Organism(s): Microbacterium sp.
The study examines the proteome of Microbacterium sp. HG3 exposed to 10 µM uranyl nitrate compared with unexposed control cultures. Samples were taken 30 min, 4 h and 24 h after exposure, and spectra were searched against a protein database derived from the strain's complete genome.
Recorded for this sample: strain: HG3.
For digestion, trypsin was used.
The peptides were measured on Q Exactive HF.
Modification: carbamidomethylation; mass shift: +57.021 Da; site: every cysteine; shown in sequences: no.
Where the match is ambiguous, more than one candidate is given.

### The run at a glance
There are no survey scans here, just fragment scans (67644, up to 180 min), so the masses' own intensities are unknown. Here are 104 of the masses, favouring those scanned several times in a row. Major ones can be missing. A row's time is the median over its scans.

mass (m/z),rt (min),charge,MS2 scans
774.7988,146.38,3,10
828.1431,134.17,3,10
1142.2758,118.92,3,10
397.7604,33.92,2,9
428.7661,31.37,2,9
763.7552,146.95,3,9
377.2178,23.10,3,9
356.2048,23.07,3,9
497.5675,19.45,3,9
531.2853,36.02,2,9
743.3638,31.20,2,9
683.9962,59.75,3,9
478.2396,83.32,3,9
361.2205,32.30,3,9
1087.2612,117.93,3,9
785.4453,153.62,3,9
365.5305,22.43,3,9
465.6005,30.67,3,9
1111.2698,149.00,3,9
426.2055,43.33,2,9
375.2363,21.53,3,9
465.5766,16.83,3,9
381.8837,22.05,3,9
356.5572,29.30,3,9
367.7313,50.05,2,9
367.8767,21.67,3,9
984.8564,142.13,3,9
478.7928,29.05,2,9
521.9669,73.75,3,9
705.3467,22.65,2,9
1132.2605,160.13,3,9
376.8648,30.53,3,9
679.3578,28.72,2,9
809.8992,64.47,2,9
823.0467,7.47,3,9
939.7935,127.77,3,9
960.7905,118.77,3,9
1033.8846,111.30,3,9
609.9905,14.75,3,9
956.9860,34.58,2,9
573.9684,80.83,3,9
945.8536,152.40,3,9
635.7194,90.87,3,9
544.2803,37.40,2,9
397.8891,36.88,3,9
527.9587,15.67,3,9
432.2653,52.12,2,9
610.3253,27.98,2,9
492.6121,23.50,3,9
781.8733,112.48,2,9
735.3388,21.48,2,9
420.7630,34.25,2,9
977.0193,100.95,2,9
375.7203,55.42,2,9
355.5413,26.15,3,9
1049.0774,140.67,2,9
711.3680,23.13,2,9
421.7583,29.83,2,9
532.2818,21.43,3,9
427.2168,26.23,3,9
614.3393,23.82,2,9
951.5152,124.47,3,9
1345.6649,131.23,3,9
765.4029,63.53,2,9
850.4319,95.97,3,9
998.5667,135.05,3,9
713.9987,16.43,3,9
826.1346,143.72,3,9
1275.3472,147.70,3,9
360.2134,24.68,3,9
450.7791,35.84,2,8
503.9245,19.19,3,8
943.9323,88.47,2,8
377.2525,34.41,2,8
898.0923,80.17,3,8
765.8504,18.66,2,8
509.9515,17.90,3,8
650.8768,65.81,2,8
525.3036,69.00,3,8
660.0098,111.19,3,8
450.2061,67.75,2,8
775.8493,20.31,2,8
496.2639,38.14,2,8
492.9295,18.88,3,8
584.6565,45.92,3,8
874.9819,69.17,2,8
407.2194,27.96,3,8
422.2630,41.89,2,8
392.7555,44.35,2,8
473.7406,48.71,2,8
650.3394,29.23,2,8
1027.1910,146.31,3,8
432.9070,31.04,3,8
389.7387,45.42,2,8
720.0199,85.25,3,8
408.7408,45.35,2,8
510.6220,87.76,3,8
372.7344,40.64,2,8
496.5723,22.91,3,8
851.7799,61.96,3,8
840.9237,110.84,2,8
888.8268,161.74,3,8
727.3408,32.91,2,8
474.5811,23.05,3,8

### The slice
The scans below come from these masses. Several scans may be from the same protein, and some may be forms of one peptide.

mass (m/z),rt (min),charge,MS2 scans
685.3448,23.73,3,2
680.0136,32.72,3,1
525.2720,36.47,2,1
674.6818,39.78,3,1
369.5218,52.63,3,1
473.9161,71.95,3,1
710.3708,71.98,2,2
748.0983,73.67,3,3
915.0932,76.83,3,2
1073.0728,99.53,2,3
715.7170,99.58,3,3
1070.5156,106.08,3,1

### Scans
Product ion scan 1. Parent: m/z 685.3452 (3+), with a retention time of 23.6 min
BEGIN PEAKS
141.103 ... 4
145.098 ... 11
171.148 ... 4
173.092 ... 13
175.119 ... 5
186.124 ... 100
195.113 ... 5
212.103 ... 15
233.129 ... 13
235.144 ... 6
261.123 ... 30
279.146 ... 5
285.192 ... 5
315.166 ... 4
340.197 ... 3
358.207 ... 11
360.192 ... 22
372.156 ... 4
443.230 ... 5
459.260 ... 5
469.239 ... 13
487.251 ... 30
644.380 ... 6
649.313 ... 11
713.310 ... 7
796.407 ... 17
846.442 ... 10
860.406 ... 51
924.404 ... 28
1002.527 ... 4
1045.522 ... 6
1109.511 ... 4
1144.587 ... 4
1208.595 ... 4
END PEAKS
Suggested sequence: ATGKEPYVVGKPNPM(+15.99)M(+15.99)FR [near certain]
From: HAD-IIA family hydrolase (PWF71_15635, A0AAJ5VAK9, Microbacterium maritypicum)
What each peak is: 145.10 -> a2, 173.09 -> b2, 175.12 -> y1, 212.10 -> b3-H2O, 285.19 -> VGK internal, 315.17 -> GKE internal, 340.20 -> b4-H2O, 358.21 -> b4, 360.19 -> PYV internal, 459.26 -> PYVV internal, 469.24 -> b5-H2O, 487.25 -> b5, 644.38 -> PYVVGK internal, 649.31 -> y5-CH4SO, 713.31 -> y5, 846.44 -> b8, 860.41 -> y7-CH4SO, 924.40 -> y7, 1002.53 -> b10, 1045.52 -> y9-CH4SO, 1109.51 -> y9, 1144.59 -> y10-CH4SO, 1208.60 -> y10

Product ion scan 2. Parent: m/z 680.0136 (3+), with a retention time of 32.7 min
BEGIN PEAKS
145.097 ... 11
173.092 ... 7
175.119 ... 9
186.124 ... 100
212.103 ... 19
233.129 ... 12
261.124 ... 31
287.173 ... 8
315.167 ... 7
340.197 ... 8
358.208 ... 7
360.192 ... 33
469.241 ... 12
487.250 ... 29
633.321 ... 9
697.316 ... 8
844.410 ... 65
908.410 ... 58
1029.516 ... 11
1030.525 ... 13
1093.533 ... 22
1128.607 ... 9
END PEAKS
Relative to scan 1, this peptide measures about 15.99 Da lighter. Recurring here: scan 1's b2, b4, b5 and y1. Moved by the same mass: scan 1's y5 to 697.32, y7 to 908.41, y9 to 1093.53.
Suggested sequence: ATGKEPYVVGKPNPM(+15.99)MFR [toss-up]; ATGKEPYVVGKPNPMM(+15.99)FR [toss-up]
From: HAD-IIA family hydrolase (PWF71_15635, A0AAJ5VAK9, Microbacterium maritypicum)
What each peak is, assuming the first: 145.10 -> a2, 173.09 -> b2, 175.12 -> y1, 212.10 -> b3-H2O, 287.17 -> TGK internal, 315.17 -> GKE internal, 340.20 -> b4-H2O, 358.21 -> b4, 360.19 -> PYV internal, 469.24 -> b5-H2O, 487.25 -> b5, 633.32 -> y5-CH4SO, 697.32 -> y5, 844.41 -> y7-CH4SO, 908.41 -> y7, 1093.53 -> y9

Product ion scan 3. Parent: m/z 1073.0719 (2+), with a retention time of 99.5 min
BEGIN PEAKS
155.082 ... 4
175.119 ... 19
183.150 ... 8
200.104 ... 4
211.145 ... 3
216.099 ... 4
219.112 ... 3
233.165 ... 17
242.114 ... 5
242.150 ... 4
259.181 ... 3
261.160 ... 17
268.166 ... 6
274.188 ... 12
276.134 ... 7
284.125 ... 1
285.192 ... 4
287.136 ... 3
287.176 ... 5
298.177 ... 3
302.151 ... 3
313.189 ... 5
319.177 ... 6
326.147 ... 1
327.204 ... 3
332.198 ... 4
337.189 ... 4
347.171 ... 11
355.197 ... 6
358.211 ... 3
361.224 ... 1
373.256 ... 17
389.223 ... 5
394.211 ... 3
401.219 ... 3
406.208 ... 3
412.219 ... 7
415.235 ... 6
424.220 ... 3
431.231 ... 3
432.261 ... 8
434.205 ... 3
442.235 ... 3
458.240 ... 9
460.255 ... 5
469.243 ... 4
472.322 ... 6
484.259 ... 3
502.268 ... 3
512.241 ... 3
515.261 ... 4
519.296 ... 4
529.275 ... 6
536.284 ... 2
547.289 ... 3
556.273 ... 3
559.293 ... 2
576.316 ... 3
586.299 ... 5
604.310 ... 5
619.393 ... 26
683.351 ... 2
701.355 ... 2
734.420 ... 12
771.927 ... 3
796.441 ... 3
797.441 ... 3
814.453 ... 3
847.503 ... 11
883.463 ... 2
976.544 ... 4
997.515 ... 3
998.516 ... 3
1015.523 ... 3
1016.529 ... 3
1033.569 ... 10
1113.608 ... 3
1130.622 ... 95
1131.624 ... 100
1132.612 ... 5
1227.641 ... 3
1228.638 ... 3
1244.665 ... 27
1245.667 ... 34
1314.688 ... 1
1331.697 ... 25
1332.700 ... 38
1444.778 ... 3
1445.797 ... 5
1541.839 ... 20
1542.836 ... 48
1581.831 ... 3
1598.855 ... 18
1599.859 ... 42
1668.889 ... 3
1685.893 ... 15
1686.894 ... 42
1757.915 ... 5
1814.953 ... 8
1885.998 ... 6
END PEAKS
Suggested sequence: LFAGASGPLSNPGEIDFVVVR [near certain]
What each peak is: 155.08 -> GP internal, 175.12 -> y1, 183.15 -> PL-CO internal, 200.10 -> AGA internal, 211.15 -> PL internal, 216.10 -> GAS internal, 219.11 -> FA internal, 233.17 -> a2, 242.11 -> SGP internal, 261.16 -> b2, 268.17 -> GPL internal, 274.19 -> y2, 276.13 -> FAG internal, 284.13 -> PGE internal, 287.14 -> AGAS internal, 298.18 -> PLS internal, 332.20 -> b3, 347.17 -> FAGA internal, 355.20 -> SGPL internal, 361.22 -> a4, 373.26 -> y3, 389.22 -> b4, 412.22 -> PLSN internal, 432.26 -> a5, 460.26 -> b5, 472.32 -> y4, 519.30 -> a6, 529.28 -> b6-H2O, 547.29 -> b6, 576.32 -> a7, 586.30 -> b7-H2O, 604.31 -> b7, 619.39 -> y5, 683.35 -> b8-H2O, 701.36 -> b8, 734.42 -> y6, 796.44 -> b9-H2O, 797.44 -> b9-H2O 13C, 814.45 -> b9, 847.50 -> y7, 883.46 -> b10-H2O, 976.54 -> y8, 997.52 -> b11-H2O, 998.52 -> b11-H2O 13C, 1015.52 -> b11, 1016.53 -> y20++, 1033.57 -> y9, 1130.62 -> y10, 1131.62 -> y10 13C, 1227.64 -> y11-NH3, 1228.64 -> y11-NH3 13C, 1244.67 -> y11, 1245.67 -> y11 13C, 1331.70 -> y12, 1332.70 -> y12 13C, 1444.78 -> y13, 1541.84 -> y14, 1581.83 -> y15-NH3, 1598.86 -> y15, 1685.89 -> y16

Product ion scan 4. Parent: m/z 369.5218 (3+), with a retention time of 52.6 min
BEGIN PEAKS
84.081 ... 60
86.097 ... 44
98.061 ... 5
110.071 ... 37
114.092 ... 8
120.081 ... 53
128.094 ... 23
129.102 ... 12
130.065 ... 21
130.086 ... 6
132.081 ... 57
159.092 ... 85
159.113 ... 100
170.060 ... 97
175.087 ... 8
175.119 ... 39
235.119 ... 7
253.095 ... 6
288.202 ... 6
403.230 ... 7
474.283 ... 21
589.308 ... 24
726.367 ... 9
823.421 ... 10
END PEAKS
Suggested sequence: WPPHDWLR [near certain]
What each peak is: 86.10 -> imm(L/I), 110.07 -> imm(H), 159.09 -> imm(W), 175.12 -> y1, 288.20 -> y2, 474.28 -> y3, 589.31 -> y4, 726.37 -> y5, 823.42 -> y6

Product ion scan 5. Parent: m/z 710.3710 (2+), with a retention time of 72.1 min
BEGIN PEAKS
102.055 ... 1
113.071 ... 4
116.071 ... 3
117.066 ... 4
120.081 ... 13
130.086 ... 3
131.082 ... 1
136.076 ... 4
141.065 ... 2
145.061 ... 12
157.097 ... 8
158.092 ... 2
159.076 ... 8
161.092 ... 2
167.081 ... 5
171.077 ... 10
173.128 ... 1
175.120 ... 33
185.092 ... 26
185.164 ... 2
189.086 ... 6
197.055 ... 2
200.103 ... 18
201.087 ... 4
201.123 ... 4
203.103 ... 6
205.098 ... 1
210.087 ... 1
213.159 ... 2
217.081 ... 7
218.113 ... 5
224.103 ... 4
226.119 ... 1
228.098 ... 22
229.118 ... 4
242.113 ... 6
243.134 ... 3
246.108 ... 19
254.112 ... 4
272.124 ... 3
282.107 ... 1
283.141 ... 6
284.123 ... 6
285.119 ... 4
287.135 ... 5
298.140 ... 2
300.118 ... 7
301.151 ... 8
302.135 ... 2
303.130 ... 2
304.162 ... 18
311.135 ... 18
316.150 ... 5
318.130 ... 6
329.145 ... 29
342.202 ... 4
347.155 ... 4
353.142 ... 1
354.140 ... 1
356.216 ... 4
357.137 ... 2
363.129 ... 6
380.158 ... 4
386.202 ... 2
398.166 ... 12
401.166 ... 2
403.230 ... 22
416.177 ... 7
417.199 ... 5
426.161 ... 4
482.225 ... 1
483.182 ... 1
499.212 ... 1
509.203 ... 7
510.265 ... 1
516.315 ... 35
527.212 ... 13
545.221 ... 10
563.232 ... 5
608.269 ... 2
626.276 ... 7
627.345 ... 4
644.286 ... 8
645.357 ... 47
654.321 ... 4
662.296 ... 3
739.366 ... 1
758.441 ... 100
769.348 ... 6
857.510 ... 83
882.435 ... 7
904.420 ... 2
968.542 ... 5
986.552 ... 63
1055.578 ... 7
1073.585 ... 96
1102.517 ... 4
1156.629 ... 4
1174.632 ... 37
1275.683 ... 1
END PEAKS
Suggested sequence: SGTTSEVLELVER [near certain]
What each peak is: 102.06 -> imm(E), 117.07 -> a2, 131.08 -> GT-CO internal, 141.07 -> GT-H2O internal, 145.06 -> b2, 158.09 -> y1-NH3, 159.08 -> GT internal, 161.09 -> TS-CO internal, 171.08 -> TS-H2O internal, 175.12 -> y1, 185.09 -> TT-H2O internal, 185.16 -> VL-CO internal, 189.09 -> TS internal, 201.12 -> EV-CO internal, 203.10 -> TT internal, 213.16 -> VL internal, 217.08 -> SE internal, 218.11 -> a3, 228.10 -> b3-H2O, 229.12 -> EV internal, 243.13 -> LE internal, 246.11 -> b3, 287.14 -> y2-NH3, 298.14 -> SEV-H2O internal, 300.12 -> TSE-H2O internal, 304.16 -> y2, 316.15 -> SEV internal, 318.13 -> TSE internal, 329.15 -> b4-H2O, 342.20 -> EVL internal, 347.16 -> b4, 356.22 -> LEL internal, 386.20 -> y3-NH3, 403.23 -> y3, 416.18 -> b5-H2O, 417.20 -> TSEV internal, 516.32 -> y4, 545.22 -> b6-H2O, 563.23 -> b6, 627.35 -> y5-H2O, 644.29 -> b7-H2O, 645.36 -> y5, 662.30 -> b7, 758.44 -> y6, 857.51 -> y7, 904.42 -> b9, 968.54 -> y8-H2O, 986.55 -> y8, 1055.58 -> y9-H2O, 1073.59 -> y9, 1156.63 -> y10-H2O, 1174.63 -> y10, 1275.68 -> y11

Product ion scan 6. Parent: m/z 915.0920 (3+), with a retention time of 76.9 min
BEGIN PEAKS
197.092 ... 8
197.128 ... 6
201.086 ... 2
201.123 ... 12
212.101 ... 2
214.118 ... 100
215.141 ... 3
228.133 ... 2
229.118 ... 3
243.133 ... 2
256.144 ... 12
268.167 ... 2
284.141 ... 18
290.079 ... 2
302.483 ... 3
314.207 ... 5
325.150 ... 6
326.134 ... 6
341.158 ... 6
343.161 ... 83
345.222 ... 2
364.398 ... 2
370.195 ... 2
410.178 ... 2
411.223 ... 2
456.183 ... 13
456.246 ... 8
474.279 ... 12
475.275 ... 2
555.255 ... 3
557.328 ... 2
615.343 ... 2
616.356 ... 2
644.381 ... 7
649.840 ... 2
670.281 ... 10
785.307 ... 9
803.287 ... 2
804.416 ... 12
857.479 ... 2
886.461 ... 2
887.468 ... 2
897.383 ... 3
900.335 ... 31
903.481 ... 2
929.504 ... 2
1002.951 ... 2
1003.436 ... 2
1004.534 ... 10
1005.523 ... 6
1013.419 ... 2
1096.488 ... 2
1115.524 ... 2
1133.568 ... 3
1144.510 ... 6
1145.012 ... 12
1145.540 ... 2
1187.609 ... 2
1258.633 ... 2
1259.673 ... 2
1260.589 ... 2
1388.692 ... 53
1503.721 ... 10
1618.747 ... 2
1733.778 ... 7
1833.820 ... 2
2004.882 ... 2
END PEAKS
Suggested sequence: NVELPWGDVDDDPSAETVCGIGNRK [near certain]
What each peak is: 197.09 -> b2-NH3, 201.09 -> AE internal, 201.12 -> TV internal, 214.12 -> b2, 215.14 -> EL-CO internal, 228.13 -> GIG internal, 229.12 -> VE internal, 243.13 -> EL internal, 256.14 -> PW-CO internal, 284.14 -> PW internal, 325.15 -> b3-H2O, 326.13 -> b3-NH3, 341.16 -> PWG internal, 343.16 -> b3, 456.25 -> b4, 474.28 -> y4, 555.26 -> PWGDV internal, 644.38 -> y6, 670.28 -> PWGDVD internal, 804.42 -> y7, 886.46 -> y8-NH3, 903.48 -> y8, 1002.95 -> y19++, 1004.53 -> y9, 1133.57 -> y10, 1144.51 -> y21++, 1145.01 -> y21++ 13C, 1388.69 -> y13, 1503.72 -> y14, 1618.75 -> y15, 1733.78 -> y16, 2004.88 -> y19

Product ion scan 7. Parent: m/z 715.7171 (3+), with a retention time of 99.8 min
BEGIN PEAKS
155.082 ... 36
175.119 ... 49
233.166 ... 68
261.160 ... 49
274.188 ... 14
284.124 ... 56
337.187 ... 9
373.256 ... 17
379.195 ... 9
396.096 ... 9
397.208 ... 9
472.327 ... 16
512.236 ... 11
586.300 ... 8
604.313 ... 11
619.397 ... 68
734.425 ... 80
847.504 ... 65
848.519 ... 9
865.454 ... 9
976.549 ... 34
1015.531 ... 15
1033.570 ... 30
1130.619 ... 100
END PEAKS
Same neutral mass as scan 3, at another charge and at about the same time. Recurring here: that scan's y3, y4, y5, y6, y7, y8, y9 and y10.
Suggested sequence: LFAGASGPLSNPGEIDFVVVR [near certain]
What each peak is: 155.08 -> GP internal, 175.12 -> y1, 233.17 -> a2, 261.16 -> b2, 274.19 -> y2, 284.12 -> PGE internal, 373.26 -> y3, 397.21 -> PGEI internal, 472.33 -> y4, 512.24 -> PGEID internal, 586.30 -> b7-H2O, 604.31 -> b7, 619.40 -> y5, 734.43 -> y6, 847.50 -> y7, 976.55 -> y8, 1015.53 -> b11, 1033.57 -> y9, 1130.62 -> y10

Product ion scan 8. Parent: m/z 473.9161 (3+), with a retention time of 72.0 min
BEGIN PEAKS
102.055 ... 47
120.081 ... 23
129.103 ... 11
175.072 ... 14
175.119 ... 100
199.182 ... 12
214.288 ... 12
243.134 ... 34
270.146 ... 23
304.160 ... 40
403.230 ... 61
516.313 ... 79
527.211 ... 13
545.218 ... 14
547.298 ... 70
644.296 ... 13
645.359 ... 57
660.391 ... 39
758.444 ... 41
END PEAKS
Same neutral mass as scan 5, in a different charge state and at about the same time. Shared peaks include scan 5's y1, y2, y3, y4, y5 and y6.
Suggested sequence: SGTTSEVLELVER [near certain]
What each peak is: 102.06 -> imm(E), 175.12 -> y1, 243.13 -> LE internal, 304.16 -> y2, 403.23 -> y3, 516.31 -> y4, 545.22 -> b6-H2O, 644.30 -> b7-H2O, 645.36 -> y5, 758.44 -> y6

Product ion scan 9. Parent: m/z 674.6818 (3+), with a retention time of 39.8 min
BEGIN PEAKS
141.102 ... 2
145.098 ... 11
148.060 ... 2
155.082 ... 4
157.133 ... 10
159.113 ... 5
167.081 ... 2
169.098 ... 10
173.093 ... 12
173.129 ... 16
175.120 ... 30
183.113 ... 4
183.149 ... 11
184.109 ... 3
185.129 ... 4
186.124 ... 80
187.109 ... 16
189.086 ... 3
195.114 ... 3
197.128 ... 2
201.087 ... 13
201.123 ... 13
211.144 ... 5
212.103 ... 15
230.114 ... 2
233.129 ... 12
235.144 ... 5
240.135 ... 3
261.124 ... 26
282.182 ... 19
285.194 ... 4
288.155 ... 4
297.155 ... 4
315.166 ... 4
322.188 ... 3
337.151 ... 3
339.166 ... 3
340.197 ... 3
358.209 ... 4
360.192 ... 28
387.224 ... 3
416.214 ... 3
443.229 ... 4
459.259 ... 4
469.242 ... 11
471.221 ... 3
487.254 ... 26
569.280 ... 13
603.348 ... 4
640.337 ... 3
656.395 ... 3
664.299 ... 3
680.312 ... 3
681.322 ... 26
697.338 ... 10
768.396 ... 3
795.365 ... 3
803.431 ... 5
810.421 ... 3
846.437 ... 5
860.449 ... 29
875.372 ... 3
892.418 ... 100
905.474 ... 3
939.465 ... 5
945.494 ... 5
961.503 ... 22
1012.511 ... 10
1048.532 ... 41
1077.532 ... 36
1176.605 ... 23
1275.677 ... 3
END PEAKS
Against scan 1, the neutral mass is about 31.99 Da lighter. Shared peaks include that scan's b2, b4, b5, b8 and y1. Moved by the same mass: that scan's y5 to 681.32, y7 to 892.42, y9 to 1077.53, y10 to 1176.61.
Suggested sequence: ATGKEPYVVGKPNPMMFR [near certain]
From: HAD-IIA family hydrolase (PWF71_15635, A0AAJ5VAK9, Microbacterium maritypicum)
What each peak is: 145.10 -> a2, 155.08 -> b2-H2O, 173.09 -> b2, 175.12 -> y1, 186.12 -> GK internal, 212.10 -> b3-H2O, 230.11 -> b3, 233.13 -> PY-CO internal, 261.12 -> PY internal, 285.19 -> VGK internal, 297.16 -> GKE-H2O internal, 315.17 -> GKE internal, 322.19 -> y2, 340.20 -> b4-H2O, 358.21 -> b4, 360.19 -> PYV internal, 416.21 -> TGKE internal, 459.26 -> a5, 469.24 -> b5-H2O, 487.25 -> b5, 664.30 -> y5-NH3, 681.32 -> y5, 768.40 -> y13++, 795.37 -> y6, 846.44 -> b8, 892.42 -> y7, 945.49 -> b9, 1077.53 -> y9, 1176.61 -> y10, 1275.68 -> y11

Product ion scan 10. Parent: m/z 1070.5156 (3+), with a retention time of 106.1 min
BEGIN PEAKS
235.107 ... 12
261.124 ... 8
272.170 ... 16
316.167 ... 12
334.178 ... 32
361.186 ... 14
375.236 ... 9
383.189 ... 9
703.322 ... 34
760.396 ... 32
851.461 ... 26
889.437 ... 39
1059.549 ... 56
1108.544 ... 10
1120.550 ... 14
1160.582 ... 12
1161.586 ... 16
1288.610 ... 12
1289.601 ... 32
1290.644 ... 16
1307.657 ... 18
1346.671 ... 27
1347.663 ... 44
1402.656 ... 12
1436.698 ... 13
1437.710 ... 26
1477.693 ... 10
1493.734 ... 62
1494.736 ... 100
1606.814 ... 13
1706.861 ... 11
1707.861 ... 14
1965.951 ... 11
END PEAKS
Suggested sequence: none found

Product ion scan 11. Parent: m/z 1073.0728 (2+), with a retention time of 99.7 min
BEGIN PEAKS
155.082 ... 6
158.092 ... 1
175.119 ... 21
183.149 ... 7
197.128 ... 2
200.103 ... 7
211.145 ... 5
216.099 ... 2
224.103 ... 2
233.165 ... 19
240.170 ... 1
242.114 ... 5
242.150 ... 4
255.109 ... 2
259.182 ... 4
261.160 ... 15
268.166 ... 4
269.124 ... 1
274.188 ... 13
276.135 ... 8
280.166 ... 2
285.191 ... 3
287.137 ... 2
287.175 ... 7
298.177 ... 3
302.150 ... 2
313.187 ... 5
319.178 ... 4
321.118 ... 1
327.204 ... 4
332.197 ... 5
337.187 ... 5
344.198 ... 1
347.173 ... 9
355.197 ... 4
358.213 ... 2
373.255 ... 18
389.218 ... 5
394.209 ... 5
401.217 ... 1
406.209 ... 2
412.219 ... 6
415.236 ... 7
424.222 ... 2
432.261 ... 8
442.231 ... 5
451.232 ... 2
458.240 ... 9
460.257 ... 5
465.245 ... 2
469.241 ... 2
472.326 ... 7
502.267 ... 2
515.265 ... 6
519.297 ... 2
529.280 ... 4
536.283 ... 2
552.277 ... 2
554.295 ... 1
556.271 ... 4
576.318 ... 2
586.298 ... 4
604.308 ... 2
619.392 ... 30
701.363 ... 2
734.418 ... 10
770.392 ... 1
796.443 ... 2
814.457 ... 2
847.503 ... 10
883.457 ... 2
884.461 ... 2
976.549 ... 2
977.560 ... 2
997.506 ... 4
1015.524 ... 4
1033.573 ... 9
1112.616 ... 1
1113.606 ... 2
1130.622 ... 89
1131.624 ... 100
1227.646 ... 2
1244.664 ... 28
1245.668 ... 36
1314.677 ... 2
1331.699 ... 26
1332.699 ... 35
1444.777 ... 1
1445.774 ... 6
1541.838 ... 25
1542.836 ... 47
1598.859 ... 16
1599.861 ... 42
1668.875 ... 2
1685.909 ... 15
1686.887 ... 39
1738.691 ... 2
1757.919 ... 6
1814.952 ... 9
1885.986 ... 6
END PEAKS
Same neutral mass as scan 7, in a different charge state and at about the same time. Recurring here: that scan's y3, y4, y5, y6, y7, y8, y9 and y10.
Suggested sequence: LFAGASGPLSNPGEIDFVVVR [near certain]
What each peak is: 155.08 -> GP internal, 158.09 -> y1-NH3, 175.12 -> y1, 183.15 -> PL-CO internal, 200.10 -> AGA internal, 211.15 -> PL internal, 216.10 -> GAS internal, 224.10 -> SGP-H2O internal, 233.17 -> a2, 242.11 -> SGP internal, 261.16 -> b2, 268.17 -> GPL internal, 269.12 -> NPG internal, 274.19 -> y2, 276.14 -> FAG internal, 280.17 -> PLS-H2O internal, 287.14 -> AGAS internal, 298.18 -> PLS internal, 332.20 -> b3, 347.17 -> FAGA internal, 355.20 -> SGPL internal, 373.26 -> y3, 389.22 -> b4, 412.22 -> PLSN internal, 432.26 -> a5, 460.26 -> b5, 472.33 -> y4, 529.28 -> b6-H2O, 576.32 -> a7, 586.30 -> b7-H2O, 604.31 -> b7, 619.39 -> y5, 701.36 -> b8, 734.42 -> y6, 796.44 -> b9-H2O, 847.50 -> y7, 976.55 -> y8, 977.56 -> y8 13C, 997.51 -> b11-H2O, 1015.52 -> b11, 1033.57 -> y9, 1112.62 -> y10-H2O, 1113.61 -> y10-NH3, 1130.62 -> y10, 1131.62 -> y10 13C, 1227.65 -> y11-NH3, 1244.66 -> y11, 1245.67 -> y11 13C, 1314.68 -> y12-NH3, 1331.70 -> y12, 1332.70 -> y12 13C, 1444.78 -> y13, 1541.84 -> y14, 1598.86 -> y15, 1668.88 -> y16-NH3

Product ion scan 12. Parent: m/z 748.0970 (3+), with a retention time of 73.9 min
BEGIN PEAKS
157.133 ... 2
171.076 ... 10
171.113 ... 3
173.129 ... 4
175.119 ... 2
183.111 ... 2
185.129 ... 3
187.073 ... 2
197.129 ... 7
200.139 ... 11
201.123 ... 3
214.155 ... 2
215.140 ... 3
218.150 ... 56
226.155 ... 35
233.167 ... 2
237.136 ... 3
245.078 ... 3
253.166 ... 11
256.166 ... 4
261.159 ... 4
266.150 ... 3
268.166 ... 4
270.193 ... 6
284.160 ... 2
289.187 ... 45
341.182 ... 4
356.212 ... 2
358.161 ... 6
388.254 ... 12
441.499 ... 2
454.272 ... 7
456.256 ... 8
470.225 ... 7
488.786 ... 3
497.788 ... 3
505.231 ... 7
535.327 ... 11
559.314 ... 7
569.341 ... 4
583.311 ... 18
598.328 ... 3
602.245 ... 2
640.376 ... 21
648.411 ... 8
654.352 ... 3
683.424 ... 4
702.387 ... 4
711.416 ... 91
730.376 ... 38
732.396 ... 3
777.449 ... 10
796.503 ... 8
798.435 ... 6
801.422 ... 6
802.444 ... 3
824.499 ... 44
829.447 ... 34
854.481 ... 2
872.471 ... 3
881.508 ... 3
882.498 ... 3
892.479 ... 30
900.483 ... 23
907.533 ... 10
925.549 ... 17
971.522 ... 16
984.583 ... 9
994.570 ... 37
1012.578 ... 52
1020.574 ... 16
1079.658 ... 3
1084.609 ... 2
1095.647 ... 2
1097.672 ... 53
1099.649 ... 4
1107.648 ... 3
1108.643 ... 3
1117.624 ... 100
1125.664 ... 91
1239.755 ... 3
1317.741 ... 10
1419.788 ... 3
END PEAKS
Suggested sequence: IRGEIAALTSLPKDELFVAAK [near certain]
What each peak is: 157.13 -> IA-CO internal, 171.11 -> VA internal, 185.13 -> IA internal, 187.07 -> GE internal, 197.13 -> LT-H2O internal, 200.14 -> y2-H2O, 201.12 -> y2-NH3, 215.14 -> LT internal, 218.15 -> y2, 226.16 -> PK internal, 233.17 -> LF-CO internal, 245.08 -> DE internal, 253.17 -> b2-NH3, 256.17 -> IAA internal, 261.16 -> LF internal, 268.17 -> y5++, 270.19 -> b2, 289.19 -> y3, 341.18 -> PKD internal, 356.21 -> b7++, 358.16 -> DEL internal, 388.25 -> y4, 454.27 -> b9-H2O++, 456.26 -> b4, 470.23 -> PKDE internal, 497.79 -> b10-H2O++, 505.23 -> DELF internal, 535.33 -> y5, 559.31 -> y10++, 569.34 -> b5, 583.31 -> PKDEL internal, 640.38 -> b6, 648.41 -> y6, 683.42 -> a7, 711.42 -> b7, 730.38 -> PKDELF internal, 777.45 -> y7, 796.50 -> a8, 824.50 -> b8, 854.48 -> b16++, 892.48 -> y8, 907.53 -> b9-H2O, 925.55 -> b9, 984.58 -> a10, 994.57 -> b10-H2O, 1012.58 -> b10, 1020.57 -> y9, 1097.67 -> a11, 1107.65 -> b11-H2O, 1108.64 -> b11-NH3, 1117.62 -> y10, 1125.66 -> b11, 1317.74 -> y12

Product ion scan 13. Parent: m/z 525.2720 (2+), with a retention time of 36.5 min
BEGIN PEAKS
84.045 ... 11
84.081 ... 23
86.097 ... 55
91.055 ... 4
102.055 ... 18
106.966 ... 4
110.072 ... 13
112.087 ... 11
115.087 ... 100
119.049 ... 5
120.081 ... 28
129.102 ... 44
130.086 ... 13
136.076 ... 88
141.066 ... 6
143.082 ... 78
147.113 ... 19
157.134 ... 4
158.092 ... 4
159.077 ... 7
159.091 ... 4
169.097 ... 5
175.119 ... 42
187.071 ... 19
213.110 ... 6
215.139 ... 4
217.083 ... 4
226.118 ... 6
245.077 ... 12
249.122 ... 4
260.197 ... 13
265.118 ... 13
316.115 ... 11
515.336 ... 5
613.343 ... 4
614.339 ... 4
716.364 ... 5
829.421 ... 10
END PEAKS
Suggested sequence: unknown

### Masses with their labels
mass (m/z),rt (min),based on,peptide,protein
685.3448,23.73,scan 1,ATGKEPYVVGKPNPM(+15.99)M(+15.99)FR,HAD-IIA family hydrolase (A0AAJ5VAK9)
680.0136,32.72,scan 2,ATGKEPYVVGKPNPM(+15.99)MFR (site uncertain),HAD-IIA family hydrolase (A0AAJ5VAK9)
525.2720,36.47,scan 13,not assigned,-
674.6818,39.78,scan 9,ATGKEPYVVGKPNPMMFR,HAD-IIA family hydrolase (A0AAJ5VAK9)
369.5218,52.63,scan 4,WPPHDWLR,-
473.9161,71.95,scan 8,SGTTSEVLELVER,-
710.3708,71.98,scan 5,SGTTSEVLELVER,-
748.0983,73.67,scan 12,IRGEIAALTSLPKDELFVAAK,-
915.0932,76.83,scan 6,NVELPWGDVDDDPSAETVCGIGNRK,-
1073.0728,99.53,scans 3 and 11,LFAGASGPLSNPGEIDFVVVR,-
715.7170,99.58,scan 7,LFAGASGPLSNPGEIDFVVVR,-
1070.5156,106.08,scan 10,not assigned,-